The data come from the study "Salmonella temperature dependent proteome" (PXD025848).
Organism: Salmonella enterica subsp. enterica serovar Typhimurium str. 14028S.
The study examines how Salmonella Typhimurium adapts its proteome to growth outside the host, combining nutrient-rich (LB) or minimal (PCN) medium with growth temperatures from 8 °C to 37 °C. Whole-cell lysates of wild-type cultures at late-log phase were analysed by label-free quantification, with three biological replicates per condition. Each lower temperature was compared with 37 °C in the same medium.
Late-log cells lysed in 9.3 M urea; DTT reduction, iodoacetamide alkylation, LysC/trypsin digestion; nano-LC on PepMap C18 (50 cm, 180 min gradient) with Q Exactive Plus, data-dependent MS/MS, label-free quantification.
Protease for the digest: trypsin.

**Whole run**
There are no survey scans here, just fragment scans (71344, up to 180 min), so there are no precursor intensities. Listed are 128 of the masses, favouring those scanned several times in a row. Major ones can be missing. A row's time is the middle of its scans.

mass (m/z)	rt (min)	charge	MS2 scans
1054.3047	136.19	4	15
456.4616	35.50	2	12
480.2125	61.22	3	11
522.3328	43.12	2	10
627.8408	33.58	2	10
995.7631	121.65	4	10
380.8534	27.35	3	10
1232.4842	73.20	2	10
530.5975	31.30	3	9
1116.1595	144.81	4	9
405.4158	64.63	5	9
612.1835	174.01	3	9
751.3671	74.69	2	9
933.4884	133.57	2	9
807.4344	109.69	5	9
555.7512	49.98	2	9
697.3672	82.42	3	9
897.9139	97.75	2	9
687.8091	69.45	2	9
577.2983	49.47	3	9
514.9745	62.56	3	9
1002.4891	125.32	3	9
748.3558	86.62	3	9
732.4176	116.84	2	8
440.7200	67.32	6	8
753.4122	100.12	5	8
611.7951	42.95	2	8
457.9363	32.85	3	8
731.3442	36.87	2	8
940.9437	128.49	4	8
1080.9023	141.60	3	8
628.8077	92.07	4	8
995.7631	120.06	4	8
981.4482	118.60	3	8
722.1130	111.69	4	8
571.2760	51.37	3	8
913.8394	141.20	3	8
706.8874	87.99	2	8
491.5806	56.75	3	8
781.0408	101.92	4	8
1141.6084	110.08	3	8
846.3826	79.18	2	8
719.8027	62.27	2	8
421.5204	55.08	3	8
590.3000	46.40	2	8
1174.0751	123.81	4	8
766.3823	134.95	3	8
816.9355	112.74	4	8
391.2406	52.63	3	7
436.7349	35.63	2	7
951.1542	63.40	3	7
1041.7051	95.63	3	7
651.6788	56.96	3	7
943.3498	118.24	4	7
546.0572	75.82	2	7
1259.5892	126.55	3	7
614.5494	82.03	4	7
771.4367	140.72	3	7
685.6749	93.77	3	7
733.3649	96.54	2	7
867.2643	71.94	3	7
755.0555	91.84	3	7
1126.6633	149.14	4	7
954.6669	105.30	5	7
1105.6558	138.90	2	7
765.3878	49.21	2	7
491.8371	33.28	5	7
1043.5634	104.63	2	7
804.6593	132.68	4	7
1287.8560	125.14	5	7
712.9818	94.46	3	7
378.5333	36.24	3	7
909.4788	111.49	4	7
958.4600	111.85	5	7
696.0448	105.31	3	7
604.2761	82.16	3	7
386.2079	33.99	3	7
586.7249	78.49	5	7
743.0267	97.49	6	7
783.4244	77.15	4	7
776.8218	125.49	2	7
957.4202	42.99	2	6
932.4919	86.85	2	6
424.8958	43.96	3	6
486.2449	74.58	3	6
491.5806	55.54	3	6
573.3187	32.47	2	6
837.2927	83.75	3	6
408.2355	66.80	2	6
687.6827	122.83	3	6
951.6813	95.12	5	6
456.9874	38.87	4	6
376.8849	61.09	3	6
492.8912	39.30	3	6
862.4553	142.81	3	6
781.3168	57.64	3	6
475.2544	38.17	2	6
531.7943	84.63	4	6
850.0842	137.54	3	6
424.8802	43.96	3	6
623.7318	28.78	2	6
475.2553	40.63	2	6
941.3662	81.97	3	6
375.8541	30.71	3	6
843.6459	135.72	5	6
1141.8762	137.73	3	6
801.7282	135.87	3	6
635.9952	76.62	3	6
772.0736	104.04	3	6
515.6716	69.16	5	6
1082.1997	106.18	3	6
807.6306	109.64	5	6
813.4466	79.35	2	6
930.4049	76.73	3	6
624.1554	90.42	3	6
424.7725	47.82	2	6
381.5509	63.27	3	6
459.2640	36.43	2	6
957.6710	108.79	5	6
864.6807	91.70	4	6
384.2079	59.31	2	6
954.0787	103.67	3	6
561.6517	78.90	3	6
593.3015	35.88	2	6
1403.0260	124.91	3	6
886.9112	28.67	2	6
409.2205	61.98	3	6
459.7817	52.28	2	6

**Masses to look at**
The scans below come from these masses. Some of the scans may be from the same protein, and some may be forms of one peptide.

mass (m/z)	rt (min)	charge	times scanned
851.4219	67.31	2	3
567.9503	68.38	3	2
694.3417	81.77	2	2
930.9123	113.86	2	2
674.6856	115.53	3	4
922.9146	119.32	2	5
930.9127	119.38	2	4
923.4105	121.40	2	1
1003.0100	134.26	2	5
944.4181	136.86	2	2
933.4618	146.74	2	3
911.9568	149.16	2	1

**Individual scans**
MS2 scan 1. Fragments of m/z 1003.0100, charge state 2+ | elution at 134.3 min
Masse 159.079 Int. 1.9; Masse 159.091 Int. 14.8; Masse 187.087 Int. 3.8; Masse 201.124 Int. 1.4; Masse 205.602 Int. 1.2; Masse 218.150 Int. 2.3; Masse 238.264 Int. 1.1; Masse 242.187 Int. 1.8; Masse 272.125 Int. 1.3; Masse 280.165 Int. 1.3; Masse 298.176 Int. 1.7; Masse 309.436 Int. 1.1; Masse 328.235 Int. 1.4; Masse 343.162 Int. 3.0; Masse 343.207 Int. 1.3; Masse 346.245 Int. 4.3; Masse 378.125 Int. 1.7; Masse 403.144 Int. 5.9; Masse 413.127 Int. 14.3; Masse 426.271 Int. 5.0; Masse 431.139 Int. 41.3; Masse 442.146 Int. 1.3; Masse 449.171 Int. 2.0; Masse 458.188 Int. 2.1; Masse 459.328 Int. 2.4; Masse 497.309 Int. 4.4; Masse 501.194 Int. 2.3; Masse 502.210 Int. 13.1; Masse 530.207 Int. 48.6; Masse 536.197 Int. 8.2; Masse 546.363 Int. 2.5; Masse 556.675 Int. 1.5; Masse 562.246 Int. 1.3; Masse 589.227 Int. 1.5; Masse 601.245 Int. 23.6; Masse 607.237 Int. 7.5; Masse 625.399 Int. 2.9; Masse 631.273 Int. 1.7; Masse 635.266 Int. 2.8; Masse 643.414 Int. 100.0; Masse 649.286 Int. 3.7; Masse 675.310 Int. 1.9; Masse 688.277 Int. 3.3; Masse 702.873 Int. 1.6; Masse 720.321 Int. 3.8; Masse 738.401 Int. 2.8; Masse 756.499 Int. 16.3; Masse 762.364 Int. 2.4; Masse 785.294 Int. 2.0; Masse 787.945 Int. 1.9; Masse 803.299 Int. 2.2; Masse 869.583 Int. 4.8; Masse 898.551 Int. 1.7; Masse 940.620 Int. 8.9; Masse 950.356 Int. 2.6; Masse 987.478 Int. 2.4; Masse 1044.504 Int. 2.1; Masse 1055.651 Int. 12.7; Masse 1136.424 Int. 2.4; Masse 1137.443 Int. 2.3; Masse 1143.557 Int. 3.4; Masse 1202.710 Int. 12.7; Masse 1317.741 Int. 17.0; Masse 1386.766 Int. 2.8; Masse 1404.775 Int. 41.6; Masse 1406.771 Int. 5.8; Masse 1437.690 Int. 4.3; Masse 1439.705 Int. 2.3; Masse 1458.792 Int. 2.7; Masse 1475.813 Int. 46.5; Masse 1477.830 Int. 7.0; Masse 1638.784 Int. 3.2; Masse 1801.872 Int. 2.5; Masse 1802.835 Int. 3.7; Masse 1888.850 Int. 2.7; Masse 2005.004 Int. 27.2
Peak annotations: immonium W at 159.091; y2-17 at 201.124; y2 at 218.150; int LK at 242.187; int IPS-18 at 280.165; int IPS at 298.176; y3-18 at 328.235; y3 at 346.245; a3 at 403.144; b3-18 at 413.127; int PSLK at 426.271; b3 at 431.139; y4 at 459.328; int PSLKA at 497.309; a4 at 502.210; b4 at 530.207; y5 at 546.363; b5 at 601.245; y6-18 at 625.399; y6 at 643.414; b6 at 688.277; y7 at 756.499; b7-18 at 785.294; y15^2 at 787.945; b7 at 803.299; y8 at 869.583; y9 at 940.620; y10 at 1055.651; y11 at 1202.710; y12 at 1317.741; y13-18 at 1386.766; y13 at 1404.775; y14-17 at 1458.792; y14 at 1475.813; prec at 2005.004
Suggested sequence: C(+39.99)TWVASDFDALIPSLKAK
ID confidence: 70%

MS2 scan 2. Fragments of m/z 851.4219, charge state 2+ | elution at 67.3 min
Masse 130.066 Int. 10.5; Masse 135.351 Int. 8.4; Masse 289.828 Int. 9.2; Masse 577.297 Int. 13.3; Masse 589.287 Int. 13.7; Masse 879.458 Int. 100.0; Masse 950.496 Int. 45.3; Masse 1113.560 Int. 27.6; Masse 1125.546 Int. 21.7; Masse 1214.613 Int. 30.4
Peak annotations: b6 at 589.287; y8 at 879.458; y9 at 950.496; y10 at 1113.560; y11 at 1214.613
Suggested sequence: IGTDTTYAPFSSKDAK
ID confidence: 90%

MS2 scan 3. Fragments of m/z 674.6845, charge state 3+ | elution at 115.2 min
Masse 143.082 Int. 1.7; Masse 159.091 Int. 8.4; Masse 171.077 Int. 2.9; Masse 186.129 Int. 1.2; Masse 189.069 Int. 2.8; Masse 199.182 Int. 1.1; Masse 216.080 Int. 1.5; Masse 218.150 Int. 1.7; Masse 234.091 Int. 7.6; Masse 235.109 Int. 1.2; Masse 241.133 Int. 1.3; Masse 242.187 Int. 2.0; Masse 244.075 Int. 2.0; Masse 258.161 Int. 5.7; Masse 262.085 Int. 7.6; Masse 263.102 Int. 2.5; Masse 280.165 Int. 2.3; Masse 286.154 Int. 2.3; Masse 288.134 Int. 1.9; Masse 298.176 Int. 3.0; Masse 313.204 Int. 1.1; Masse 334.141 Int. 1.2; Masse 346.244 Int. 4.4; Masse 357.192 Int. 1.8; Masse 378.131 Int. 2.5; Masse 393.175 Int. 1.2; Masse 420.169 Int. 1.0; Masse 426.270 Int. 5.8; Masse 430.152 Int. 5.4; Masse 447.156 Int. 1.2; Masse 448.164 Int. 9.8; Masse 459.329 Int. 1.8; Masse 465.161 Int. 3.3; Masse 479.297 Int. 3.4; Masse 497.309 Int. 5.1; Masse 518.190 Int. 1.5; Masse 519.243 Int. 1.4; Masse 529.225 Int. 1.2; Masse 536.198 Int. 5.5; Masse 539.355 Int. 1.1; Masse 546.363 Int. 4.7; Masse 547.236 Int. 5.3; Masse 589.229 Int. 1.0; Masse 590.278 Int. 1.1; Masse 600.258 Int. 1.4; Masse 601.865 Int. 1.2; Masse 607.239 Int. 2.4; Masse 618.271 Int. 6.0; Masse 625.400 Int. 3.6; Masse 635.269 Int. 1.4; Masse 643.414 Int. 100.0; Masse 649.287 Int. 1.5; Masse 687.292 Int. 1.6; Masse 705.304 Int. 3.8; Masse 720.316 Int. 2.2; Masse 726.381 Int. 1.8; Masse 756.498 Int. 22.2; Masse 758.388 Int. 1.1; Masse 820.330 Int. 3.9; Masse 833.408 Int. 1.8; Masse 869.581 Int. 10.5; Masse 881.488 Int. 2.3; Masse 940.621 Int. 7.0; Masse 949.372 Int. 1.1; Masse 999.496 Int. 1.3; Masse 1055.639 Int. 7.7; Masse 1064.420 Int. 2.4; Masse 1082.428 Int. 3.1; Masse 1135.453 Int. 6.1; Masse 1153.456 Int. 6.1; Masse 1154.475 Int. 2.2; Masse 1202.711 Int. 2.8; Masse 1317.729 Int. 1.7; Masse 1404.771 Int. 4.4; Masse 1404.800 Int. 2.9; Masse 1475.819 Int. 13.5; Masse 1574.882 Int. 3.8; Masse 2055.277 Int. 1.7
Peak annotations: immonium W at 159.091; y2 at 218.150; a2 at 234.091; int DF-28 at 235.109; int LK at 242.187; b2-18 at 244.075; int WV-28 at 258.161; b2 at 262.085; int DF at 263.102; int IPS-18 at 280.165; int WV at 286.154; int TW at 288.134; int IPS at 298.176; y6-18^2 at 313.204; int FDA at 334.141; y3 at 346.244; int WVA at 357.192; int DFD at 378.131; a3 at 420.169; int PSLK at 426.270; b3-18 at 430.152; b3 at 448.164; y4 at 459.329; int SDFD at 465.161; int PSLKA at 497.309; b4-18 at 529.225; y5 at 546.363; b4 at 547.236; a5 at 590.278; b5-18 at 600.258; y11^2 at 601.865; b5 at 618.271; y6-18 at 625.400; y6 at 643.414; b6-18 at 687.292; b6 at 705.304; y7 at 756.498; b7 at 820.330; y8 at 869.581; y9 at 940.621; y10 at 1055.639; b9-18 at 1064.420; b9 at 1082.428; b10-18 at 1135.453; b10 at 1153.456; y11 at 1202.711; y12 at 1317.729; y13 at 1404.771; y14 at 1475.819; y15 at 1574.882
Suggested sequence: C(+57.02)TWVASDFDALIPSLKAK
ID confidence: 99%

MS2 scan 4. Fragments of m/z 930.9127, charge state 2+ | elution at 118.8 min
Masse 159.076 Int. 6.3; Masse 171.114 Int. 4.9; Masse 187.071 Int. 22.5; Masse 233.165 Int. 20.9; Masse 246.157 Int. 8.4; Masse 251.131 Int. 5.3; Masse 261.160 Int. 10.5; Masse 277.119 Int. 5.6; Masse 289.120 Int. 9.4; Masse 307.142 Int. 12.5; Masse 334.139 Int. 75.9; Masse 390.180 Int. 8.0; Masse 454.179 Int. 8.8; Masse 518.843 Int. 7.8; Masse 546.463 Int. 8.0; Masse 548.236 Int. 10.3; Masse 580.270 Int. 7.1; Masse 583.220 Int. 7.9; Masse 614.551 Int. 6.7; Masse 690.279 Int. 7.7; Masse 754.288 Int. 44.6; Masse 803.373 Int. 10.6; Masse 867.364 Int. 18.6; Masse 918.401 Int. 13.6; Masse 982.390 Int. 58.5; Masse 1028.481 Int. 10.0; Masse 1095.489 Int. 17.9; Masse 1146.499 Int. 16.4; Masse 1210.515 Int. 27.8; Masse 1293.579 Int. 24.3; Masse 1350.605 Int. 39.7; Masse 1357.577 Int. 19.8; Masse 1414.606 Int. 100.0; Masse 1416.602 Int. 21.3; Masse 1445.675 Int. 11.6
Peak annotations: a2 at 159.076; int IG at 171.114; b2 at 187.071; int FI-28 at 233.165; int FI at 261.160; int EF at 277.119; y2 at 307.142; b3 at 334.139; y3-64 at 390.180; y3 at 454.179; y9^2 at 548.236; y4 at 583.220; y6 at 754.288; y7-64 at 803.373; y7 at 867.364; y8-64 at 918.401; y8 at 982.390; y9 at 1095.489; y10 at 1210.515; y11-64 at 1293.579; y12-64 at 1350.605; y11 at 1357.577; y12 at 1414.606
Suggested sequence: GEFIGFDIDLGNEM(+15.99)C(+57.02)K
ID confidence: 99%

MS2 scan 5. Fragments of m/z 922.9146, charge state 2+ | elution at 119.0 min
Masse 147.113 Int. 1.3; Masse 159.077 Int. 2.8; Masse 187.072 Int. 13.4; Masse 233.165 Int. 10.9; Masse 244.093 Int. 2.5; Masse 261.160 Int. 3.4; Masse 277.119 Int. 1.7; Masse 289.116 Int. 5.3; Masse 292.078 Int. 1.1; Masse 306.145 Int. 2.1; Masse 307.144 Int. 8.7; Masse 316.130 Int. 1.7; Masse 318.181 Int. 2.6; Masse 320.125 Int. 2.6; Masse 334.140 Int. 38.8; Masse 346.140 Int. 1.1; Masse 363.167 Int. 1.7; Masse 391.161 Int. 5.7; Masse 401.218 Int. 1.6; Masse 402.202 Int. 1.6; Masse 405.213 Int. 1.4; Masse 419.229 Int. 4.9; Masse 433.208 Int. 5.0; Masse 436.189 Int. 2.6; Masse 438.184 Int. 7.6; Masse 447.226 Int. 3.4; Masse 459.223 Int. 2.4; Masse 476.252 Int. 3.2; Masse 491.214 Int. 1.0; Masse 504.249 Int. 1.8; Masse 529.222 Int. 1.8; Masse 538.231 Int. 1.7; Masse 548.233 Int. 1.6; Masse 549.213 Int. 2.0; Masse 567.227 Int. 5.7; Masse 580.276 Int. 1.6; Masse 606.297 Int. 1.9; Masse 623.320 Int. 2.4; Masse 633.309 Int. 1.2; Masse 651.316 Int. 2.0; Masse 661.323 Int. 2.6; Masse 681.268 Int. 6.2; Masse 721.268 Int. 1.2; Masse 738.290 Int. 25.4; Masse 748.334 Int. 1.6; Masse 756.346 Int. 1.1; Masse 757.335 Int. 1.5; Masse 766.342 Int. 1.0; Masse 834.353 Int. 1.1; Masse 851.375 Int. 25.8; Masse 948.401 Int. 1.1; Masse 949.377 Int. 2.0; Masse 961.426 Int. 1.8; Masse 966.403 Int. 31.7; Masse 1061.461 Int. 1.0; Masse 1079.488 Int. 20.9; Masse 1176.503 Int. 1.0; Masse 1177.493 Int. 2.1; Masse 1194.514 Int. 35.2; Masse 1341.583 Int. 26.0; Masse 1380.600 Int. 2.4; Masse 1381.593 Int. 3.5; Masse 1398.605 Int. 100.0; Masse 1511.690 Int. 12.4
Compared with scan 4, this peptide measures about 16.00 Da lighter. Shared peaks include scan 4's b2, b3 and y2. Shifted by that mass: that scan's y3 to 438.184, y4 to 567.227, y6 to 738.290, y7 to 851.375, y8 to 966.403.
Peak annotations: y1 at 147.113; a2 at 159.077; b2 at 187.072; int FI-28 at 233.165; int NE at 244.093; int FI at 261.160; int EF at 277.119; int MC(+57.02) at 292.078; a3 at 306.145; y2 at 307.144; b3-18 at 316.130; int FIG at 318.181; int GFD at 320.125; b3 at 334.140; a4 at 419.229; int IGFD at 433.208; y3 at 438.184; b4 at 447.226; a5 at 476.252; int FDID at 491.214; b5 at 504.249; y4-18 at 549.213; y4 at 567.227; a6 at 623.320; b6-18 at 633.309; b6 at 651.316; y5 at 681.268; y6-17 at 721.268; y6 at 738.290; b7-18 at 748.334; y13^2 at 756.346; b7 at 766.342; y7-17 at 834.353; y7 at 851.375; y8-18 at 948.401; y8-17 at 949.377; y8 at 966.403; y9 at 1079.488; y10-18 at 1176.503; y10-17 at 1177.493; y10 at 1194.514; y11 at 1341.583; y12-18 at 1380.600; y12-18 M+1 at 1381.593; y12 at 1398.605; y13 at 1511.690
Suggested sequence: GEFIGFDIDLGNEMC(+57.02)K
ID confidence: 99%

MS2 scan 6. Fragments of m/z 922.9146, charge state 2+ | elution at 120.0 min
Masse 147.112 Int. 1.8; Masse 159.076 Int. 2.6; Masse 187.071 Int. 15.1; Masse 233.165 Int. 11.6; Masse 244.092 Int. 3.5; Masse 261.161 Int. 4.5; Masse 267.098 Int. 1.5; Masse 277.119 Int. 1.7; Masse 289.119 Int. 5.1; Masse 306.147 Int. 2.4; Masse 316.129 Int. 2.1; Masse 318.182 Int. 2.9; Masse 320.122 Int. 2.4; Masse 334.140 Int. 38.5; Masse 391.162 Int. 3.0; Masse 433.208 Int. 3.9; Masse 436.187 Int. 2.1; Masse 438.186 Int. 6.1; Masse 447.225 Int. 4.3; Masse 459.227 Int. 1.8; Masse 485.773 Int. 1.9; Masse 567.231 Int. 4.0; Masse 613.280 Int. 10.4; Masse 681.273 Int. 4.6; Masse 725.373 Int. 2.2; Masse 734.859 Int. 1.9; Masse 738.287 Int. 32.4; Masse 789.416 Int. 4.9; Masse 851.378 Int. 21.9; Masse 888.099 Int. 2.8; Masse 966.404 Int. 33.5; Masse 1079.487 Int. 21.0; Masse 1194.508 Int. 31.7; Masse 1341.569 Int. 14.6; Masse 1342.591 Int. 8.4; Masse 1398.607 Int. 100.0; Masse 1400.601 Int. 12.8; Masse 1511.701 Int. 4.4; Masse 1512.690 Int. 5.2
Same precursor as scan 5. The peaks in common include scan 5's y6, y7, y8, y9, y10, y11, y12 and y13.
Peak annotations: y1 at 147.112; a2 at 159.076; b2 at 187.071; int FI-28 at 233.165; int NE at 244.092; int FI at 261.161; int EF at 277.119; a3 at 306.147; b3-18 at 316.129; int FIG at 318.182; int GFD at 320.122; b3 at 334.140; int IGFD at 433.208; y3 at 438.186; b4 at 447.225; y4 at 567.231; y5 at 681.273; y6 at 738.287; y7 at 851.378; y8 at 966.404; y9 at 1079.487; y10 at 1194.508; y11 at 1341.569; y12 at 1398.607; y13 at 1511.701
Suggested sequence: GEFIGFDIDLGNEMC(+57.02)K
ID confidence: 99%

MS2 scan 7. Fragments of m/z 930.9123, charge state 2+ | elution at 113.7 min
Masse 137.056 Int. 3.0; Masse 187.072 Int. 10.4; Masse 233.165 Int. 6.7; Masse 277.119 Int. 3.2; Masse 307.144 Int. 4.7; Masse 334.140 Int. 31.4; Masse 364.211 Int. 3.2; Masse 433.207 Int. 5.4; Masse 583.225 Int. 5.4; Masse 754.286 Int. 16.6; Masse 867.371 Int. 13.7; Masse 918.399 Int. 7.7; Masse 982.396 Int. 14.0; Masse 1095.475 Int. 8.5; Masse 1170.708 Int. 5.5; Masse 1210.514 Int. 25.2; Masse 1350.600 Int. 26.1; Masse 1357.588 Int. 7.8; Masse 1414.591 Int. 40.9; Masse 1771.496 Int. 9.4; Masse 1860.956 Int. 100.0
Same precursor as scan 4, but 5 min earlier. Shared peaks include that scan's y4, y6, y7, y8, y9, y10, y11 and y12.
Peak annotations: b2 at 187.072; int EF at 277.119; y2 at 307.144; b3 at 334.140; int IGFD at 433.207; y4 at 583.225; y6 at 754.286; y7 at 867.371; y8-64 at 918.399; y8 at 982.396; y9 at 1095.475; y10 at 1210.514; y12-64 at 1350.600; y11 at 1357.588; y12 at 1414.591
Suggested sequence: GEFIGFDIDLGNEM(+15.99)C(+57.02)K
ID confidence: 99%

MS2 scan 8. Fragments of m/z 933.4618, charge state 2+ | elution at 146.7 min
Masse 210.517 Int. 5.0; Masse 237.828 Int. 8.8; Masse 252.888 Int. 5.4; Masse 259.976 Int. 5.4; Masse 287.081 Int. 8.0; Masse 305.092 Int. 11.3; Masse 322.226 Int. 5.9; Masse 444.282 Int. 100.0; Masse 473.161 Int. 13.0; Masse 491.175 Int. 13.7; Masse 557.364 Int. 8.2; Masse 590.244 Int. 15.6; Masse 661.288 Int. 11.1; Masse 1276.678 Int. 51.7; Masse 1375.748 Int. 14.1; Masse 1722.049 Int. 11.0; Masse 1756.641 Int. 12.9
Peak annotations: b2-18 at 287.081; b2 at 305.092; y4 at 444.282; b3-18 at 473.161; b3 at 491.175; y5 at 557.364; b4 at 590.244; b5 at 661.288; y12 at 1276.678; y13 at 1375.748
Suggested sequence: (+43.01)-C(+57.02)TWVASDFDALIPSLK
ID confidence: 40%

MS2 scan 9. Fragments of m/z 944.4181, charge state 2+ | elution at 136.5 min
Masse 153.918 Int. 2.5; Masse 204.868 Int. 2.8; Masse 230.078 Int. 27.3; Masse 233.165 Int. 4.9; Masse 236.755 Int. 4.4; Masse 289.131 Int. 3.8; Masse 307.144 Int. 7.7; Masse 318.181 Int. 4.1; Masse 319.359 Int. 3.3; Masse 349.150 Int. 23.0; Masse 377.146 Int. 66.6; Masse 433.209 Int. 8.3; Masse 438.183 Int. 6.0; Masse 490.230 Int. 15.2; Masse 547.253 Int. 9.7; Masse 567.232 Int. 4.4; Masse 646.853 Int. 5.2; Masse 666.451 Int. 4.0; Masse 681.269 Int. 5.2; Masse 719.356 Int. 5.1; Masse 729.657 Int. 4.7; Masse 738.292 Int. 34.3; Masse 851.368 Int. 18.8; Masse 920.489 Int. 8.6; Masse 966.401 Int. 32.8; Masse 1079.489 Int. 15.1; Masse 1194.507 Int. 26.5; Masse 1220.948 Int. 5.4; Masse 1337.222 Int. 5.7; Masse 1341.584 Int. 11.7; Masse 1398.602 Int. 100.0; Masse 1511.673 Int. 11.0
Relative to scan 5, this peptide measures about 43.01 Da heavier. Recurring here: that scan's y6, y7, y8, y9, y10, y11, y12 and y13. Shifted by that mass: scan 5's b2 to 230.078, b3 to 377.146, b4 to 490.230, b5 to 547.253.
Peak annotations: b2 at 230.078; y2-18 at 289.131; y2 at 307.144; int FIG at 318.181; a3 at 349.150; b3 at 377.146; int IGFD at 433.209; y3 at 438.183; b4 at 490.230; b5 at 547.253; y4 at 567.232; y5 at 681.269; y6 at 738.292; y7 at 851.368; y8 at 966.401; y9 at 1079.489; y10 at 1194.507; y11 at 1341.584; y12 at 1398.602; y13 at 1511.673
Suggested sequence: (+43.01)-GEFIGFDIDLGNEMC(+57.02)K
ID confidence: 90%

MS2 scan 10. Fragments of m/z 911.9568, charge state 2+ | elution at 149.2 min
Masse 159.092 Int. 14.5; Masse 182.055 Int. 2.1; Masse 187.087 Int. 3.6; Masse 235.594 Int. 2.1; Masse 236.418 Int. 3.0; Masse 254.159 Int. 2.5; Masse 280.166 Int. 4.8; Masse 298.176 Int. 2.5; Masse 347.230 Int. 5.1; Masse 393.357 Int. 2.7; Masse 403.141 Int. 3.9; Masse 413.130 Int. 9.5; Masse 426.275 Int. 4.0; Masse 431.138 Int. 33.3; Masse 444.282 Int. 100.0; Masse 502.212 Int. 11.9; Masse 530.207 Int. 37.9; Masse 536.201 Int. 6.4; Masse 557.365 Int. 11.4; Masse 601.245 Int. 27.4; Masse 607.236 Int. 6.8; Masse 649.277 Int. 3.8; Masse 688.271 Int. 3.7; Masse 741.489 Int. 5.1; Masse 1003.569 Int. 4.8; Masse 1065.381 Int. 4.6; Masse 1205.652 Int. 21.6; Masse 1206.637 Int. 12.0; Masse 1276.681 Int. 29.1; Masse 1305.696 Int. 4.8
Compared with scan 3, the neutral mass is about 199.13 Da lighter. Shifted by that mass: scan 3's y5 to 347.230 (y3 here), y6 to 444.282 (y4 here), y7 to 557.365 (y5 here), y9 to 741.489 (y7 here), y11 to 1003.569 (y9 here).
Peak annotations: immonium W at 159.092; int IPS-18 at 280.166; int IPS at 298.176; y3 at 347.230; y4-18 at 426.275; y4 at 444.282; y5 at 557.365; y7 at 741.489; y9 at 1003.569; y11 at 1205.652; y12 at 1276.681
Suggested sequence: C(+57.02)TWVASDFDALIPSLK
ID confidence: 90%

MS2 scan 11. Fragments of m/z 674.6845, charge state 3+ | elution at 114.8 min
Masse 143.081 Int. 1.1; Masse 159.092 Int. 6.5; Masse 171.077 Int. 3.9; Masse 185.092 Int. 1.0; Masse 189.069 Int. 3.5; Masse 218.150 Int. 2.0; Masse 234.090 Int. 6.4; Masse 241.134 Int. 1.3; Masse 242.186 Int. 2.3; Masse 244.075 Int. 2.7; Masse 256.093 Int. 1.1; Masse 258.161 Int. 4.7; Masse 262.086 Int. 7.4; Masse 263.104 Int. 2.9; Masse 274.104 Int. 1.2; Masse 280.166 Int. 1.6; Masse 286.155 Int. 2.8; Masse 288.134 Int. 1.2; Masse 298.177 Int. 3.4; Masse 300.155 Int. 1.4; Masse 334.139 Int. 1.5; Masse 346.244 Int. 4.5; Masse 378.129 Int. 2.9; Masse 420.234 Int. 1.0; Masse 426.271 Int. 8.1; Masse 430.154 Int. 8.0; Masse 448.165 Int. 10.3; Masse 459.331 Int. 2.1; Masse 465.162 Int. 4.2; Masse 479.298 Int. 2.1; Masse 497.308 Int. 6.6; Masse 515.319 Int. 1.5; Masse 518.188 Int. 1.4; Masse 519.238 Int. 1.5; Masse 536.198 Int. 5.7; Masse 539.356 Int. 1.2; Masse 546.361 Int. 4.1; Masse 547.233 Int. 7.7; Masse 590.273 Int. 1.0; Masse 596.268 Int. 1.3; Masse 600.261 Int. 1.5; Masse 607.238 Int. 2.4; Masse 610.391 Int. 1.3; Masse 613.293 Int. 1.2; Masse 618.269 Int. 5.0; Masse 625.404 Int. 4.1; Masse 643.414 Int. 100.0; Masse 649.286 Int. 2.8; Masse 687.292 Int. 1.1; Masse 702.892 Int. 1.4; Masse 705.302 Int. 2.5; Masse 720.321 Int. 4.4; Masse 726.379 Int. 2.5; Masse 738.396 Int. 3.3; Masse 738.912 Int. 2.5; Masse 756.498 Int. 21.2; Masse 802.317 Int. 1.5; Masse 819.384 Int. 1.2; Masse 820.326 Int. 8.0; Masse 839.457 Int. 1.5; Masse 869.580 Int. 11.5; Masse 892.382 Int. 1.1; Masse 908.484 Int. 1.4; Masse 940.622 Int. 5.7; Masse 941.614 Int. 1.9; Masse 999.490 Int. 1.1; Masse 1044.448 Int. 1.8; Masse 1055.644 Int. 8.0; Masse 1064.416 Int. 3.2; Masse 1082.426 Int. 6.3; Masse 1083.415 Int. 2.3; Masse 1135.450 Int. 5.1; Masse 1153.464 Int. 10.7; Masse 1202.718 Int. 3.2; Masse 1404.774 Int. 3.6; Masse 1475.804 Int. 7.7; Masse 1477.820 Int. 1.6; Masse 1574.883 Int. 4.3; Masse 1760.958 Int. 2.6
The same precursor as scan 3 and at about the same time. Shared peaks include scan 3's y7, y8, y9, y10, y11, y13, y14 and y15.
Peak annotations: immonium W at 159.092; int PS at 185.092; y2 at 218.150; a2 at 234.090; int LK at 242.186; b2-18 at 244.075; int ASD-18 at 256.093; int WV-28 at 258.161; b2 at 262.086; int DF at 263.104; int ASD at 274.104; int IPS-18 at 280.166; int WV at 286.155; int TW at 288.134; int IPS at 298.177; int DAL at 300.155; int FDA at 334.139; y3 at 346.244; int DFD at 378.129; int PSLK at 426.271; b3-18 at 430.154; b3 at 448.165; y4 at 459.331; int SDFD at 465.162; int PSLKA at 497.308; a4 at 519.238; y5 at 546.361; b4 at 547.233; a5 at 590.273; b5-18 at 600.261; b5 at 618.269; y6-18 at 625.404; y6 at 643.414; b6-18 at 687.292; y13^2 at 702.892; b6 at 705.302; y7 at 756.498; b7-18 at 802.317; b7 at 820.326; y8 at 869.580; y9 at 940.622; y10 at 1055.644; b9-18 at 1064.416; b9 at 1082.426; b10-18 at 1135.450; b10 at 1153.464; y11 at 1202.718; y13 at 1404.774; y14 at 1475.804; y15 at 1574.883; y16 at 1760.958
Suggested sequence: C(+57.02)TWVASDFDALIPSLKAK
ID confidence: 99%

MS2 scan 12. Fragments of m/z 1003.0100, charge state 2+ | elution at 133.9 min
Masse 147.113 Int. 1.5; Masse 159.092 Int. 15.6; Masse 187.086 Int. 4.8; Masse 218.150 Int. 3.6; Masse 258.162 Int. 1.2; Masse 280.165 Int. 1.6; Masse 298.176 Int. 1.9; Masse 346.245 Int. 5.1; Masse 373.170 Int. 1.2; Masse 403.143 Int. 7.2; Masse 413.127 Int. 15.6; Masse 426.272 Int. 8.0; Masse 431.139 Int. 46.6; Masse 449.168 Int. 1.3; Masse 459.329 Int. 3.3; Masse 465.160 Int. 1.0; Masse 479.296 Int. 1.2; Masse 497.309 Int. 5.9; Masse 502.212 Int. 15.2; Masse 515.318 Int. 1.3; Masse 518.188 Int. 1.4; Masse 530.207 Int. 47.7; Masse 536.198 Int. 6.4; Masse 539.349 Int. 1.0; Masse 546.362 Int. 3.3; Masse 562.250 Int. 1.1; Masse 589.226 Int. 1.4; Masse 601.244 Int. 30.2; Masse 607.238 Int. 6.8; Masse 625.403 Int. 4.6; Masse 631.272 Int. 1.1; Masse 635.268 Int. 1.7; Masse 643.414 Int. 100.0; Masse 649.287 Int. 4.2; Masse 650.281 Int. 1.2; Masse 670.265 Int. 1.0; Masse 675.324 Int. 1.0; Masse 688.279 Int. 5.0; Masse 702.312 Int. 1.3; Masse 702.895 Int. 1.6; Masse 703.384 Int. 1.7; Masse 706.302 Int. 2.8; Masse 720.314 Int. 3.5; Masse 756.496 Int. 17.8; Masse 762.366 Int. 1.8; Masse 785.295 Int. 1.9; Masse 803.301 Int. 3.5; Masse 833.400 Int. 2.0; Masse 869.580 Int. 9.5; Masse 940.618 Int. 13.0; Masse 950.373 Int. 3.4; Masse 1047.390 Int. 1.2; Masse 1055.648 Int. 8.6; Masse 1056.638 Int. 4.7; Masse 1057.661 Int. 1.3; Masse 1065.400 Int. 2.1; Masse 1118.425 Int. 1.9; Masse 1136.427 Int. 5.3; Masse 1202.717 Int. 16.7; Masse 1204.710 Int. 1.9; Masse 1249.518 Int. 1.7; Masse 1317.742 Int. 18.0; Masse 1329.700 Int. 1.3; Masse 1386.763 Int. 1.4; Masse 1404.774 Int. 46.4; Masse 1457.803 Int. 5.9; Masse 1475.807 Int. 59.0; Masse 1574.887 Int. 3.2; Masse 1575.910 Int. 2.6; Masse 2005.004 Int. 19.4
Relative to scan 3, this peptide measures about 17.03 Da lighter. Recurring here: that scan's y8, y9, y10, y11, y12, y13, y14 and y15. Moved by the same mass: that scan's b3 to 431.139, b4 to 530.207, b5 to 601.244, b6 to 688.279, b7 to 803.301.
Peak annotations: y1 at 147.113; immonium W at 159.092; y2 at 218.150; int IPS-18 at 280.165; int IPS at 298.176; y3 at 346.245; int VASD at 373.170; a3 at 403.143; b3-18 at 413.127; int PSLK at 426.272; b3 at 431.139; int DFDA at 449.168; y4 at 459.329; int SDFD at 465.160; int PSLKA at 497.309; a4 at 502.212; b4 at 530.207; y5 at 546.362; b5 at 601.244; y6-18 at 625.403; y6 at 643.414; b6-18 at 670.265; b6 at 688.279; y13^2 at 702.895; y7 at 756.496; b7-18 at 785.295; b7 at 803.301; y8 at 869.580; y9 at 940.618; b8 at 950.373; b9-18 at 1047.390; y10 at 1055.648; b9 at 1065.400; b10-18 at 1118.425; b10 at 1136.427; y11 at 1202.717; b11 at 1249.518; y12 at 1317.742; y13-18 at 1386.763; y13 at 1404.774; y14-18 at 1457.803; y14 at 1475.807; y15 at 1574.887; prec at 2005.004
Suggested sequence: C(+39.99)TWVASDFDALIPSLKAK
ID confidence: 70%

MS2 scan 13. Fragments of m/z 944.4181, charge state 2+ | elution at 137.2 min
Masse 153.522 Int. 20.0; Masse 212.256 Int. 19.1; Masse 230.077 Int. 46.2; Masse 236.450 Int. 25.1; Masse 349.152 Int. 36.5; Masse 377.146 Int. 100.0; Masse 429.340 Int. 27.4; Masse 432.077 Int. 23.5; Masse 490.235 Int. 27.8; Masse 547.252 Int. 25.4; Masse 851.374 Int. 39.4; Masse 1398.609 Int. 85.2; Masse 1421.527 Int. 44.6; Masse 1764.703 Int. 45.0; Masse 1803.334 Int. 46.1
Peak annotations: b2 at 230.077; a3 at 349.152; b3 at 377.146; b4 at 490.235; b5 at 547.252; y7 at 851.374; y12 at 1398.609
Suggested sequence: (+43.01)-GEFIGFDIDLGNEMC(+57.02)K
ID confidence: 40%

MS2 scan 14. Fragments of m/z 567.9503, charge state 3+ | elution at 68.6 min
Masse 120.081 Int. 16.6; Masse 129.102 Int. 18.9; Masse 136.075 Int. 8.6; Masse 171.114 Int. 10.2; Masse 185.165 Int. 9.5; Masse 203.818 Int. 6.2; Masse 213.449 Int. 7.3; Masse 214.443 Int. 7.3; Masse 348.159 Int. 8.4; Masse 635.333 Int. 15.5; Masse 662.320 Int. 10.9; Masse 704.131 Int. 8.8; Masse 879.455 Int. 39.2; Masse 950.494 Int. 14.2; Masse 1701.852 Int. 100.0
Peak annotations: immonium F at 120.081; y1-18 at 129.102; immonium Y at 136.075; b2 at 171.114; y6 at 635.333; y8 at 879.455; y9 at 950.494
Suggested sequence: IGTDTTYAPFSSKDAK
ID confidence: 90%

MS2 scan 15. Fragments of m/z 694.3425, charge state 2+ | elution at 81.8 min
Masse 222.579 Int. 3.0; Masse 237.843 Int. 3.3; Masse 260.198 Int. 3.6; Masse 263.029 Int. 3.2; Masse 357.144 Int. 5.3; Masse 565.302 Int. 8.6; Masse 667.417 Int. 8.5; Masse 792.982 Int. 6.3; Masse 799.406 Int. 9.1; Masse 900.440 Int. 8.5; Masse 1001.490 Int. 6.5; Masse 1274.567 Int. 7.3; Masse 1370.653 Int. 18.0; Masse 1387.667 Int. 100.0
Against scan 2, the neutral mass is about 314.16 Da lighter. Shifted by that mass: scan 2's y8 to 565.302 (y5 here), y10 to 799.406 (y7 here), y11 to 900.440 (y8 here).
Peak annotations: y5 at 565.302; y7 at 799.406; y8 at 900.440; y9 at 1001.490; y12 at 1274.567; prec at 1387.667
Suggested sequence: IGTDTTYAPFSSK
ID confidence: 90%

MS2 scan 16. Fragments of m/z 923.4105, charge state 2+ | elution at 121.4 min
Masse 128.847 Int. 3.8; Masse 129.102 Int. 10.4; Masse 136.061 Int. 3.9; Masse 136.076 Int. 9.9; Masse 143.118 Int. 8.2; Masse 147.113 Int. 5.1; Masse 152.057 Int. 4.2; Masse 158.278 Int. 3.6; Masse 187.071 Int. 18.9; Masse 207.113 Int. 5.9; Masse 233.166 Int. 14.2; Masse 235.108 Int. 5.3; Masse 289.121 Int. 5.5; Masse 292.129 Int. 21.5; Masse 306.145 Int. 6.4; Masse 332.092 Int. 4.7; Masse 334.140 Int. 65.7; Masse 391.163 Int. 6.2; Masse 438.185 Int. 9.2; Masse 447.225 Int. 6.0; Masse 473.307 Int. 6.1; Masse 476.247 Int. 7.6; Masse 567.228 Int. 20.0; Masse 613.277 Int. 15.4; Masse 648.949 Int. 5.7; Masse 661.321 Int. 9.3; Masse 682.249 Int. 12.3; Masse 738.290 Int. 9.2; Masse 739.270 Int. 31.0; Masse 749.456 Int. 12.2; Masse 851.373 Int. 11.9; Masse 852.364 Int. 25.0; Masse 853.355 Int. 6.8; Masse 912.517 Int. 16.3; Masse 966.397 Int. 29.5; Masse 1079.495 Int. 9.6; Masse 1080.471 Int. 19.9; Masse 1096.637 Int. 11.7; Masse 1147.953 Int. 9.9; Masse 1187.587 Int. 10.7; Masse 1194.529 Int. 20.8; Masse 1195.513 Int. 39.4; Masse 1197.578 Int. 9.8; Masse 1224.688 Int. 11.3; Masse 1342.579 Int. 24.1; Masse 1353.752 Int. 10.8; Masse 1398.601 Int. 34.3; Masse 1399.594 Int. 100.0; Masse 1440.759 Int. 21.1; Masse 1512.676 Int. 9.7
Relative to scan 5, this peptide measures about 0.99 Da heavier. Recurring here: scan 5's b2, b3, b4, y1, y3 and y4. Moved by the same mass: that scan's y5 to 682.249, y6 to 739.270, y7 to 852.364, y9 to 1080.471, y10 to 1195.513.
Peak annotations: y1-18 at 129.102; y1 at 147.113; b2 at 187.071; a3 at 306.145; b3 at 334.140; y3 at 438.185; b4 at 447.225; y4 at 567.228; y5 at 682.249; y6 at 739.270; y7 at 852.364; y9 at 1080.471; y10 at 1195.513; y11 at 1342.579; y12 at 1399.594; y13 at 1512.676
Suggested sequence: GEFIGFDIDLGN(+0.98)EMC(+57.02)K
ID confidence: 95%

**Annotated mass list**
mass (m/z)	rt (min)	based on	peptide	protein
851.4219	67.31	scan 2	IGTDTTYAPFSSKDAK	argT
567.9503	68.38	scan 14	IGTDTTYAPFSSKDAK	argT
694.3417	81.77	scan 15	IGTDTTYAPFSSK	argT
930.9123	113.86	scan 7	GEFIGFDIDLGNEM(+15.99)C(+57.02)K	argT
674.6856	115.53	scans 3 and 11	C(+57.02)TWVASDFDALIPSLKAK	argT
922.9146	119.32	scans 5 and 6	GEFIGFDIDLGNEMC(+57.02)K	argT
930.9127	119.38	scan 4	GEFIGFDIDLGNEM(+15.99)C(+57.02)K	argT
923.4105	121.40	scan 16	GEFIGFDIDLGN(+0.98)EMC(+57.02)K	argT
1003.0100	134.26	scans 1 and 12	C(+39.99)TWVASDFDALIPSLKAK (uncertain)	argT, if the peptide is right
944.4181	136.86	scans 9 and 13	(+43.01)-GEFIGFDIDLGNEMC(+57.02)K	argT
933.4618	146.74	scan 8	(+43.01)-C(+57.02)TWVASDFDALIPSLK (only a guess)	argT, if the peptide is right
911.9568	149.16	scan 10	C(+57.02)TWVASDFDALIPSLK	argT

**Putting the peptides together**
- Scans 2, 3, 4, 5, 6, 7, 9, 10, 11, 14, 15 and 16: 5 peptides of Lysine/arginine/ornithine-binding periplasmic protein (argT, P02911). These scans cover residues 30-61 and 67-84 of its 260 residues. Scans 1, 8, 12 and 13 may belong here too.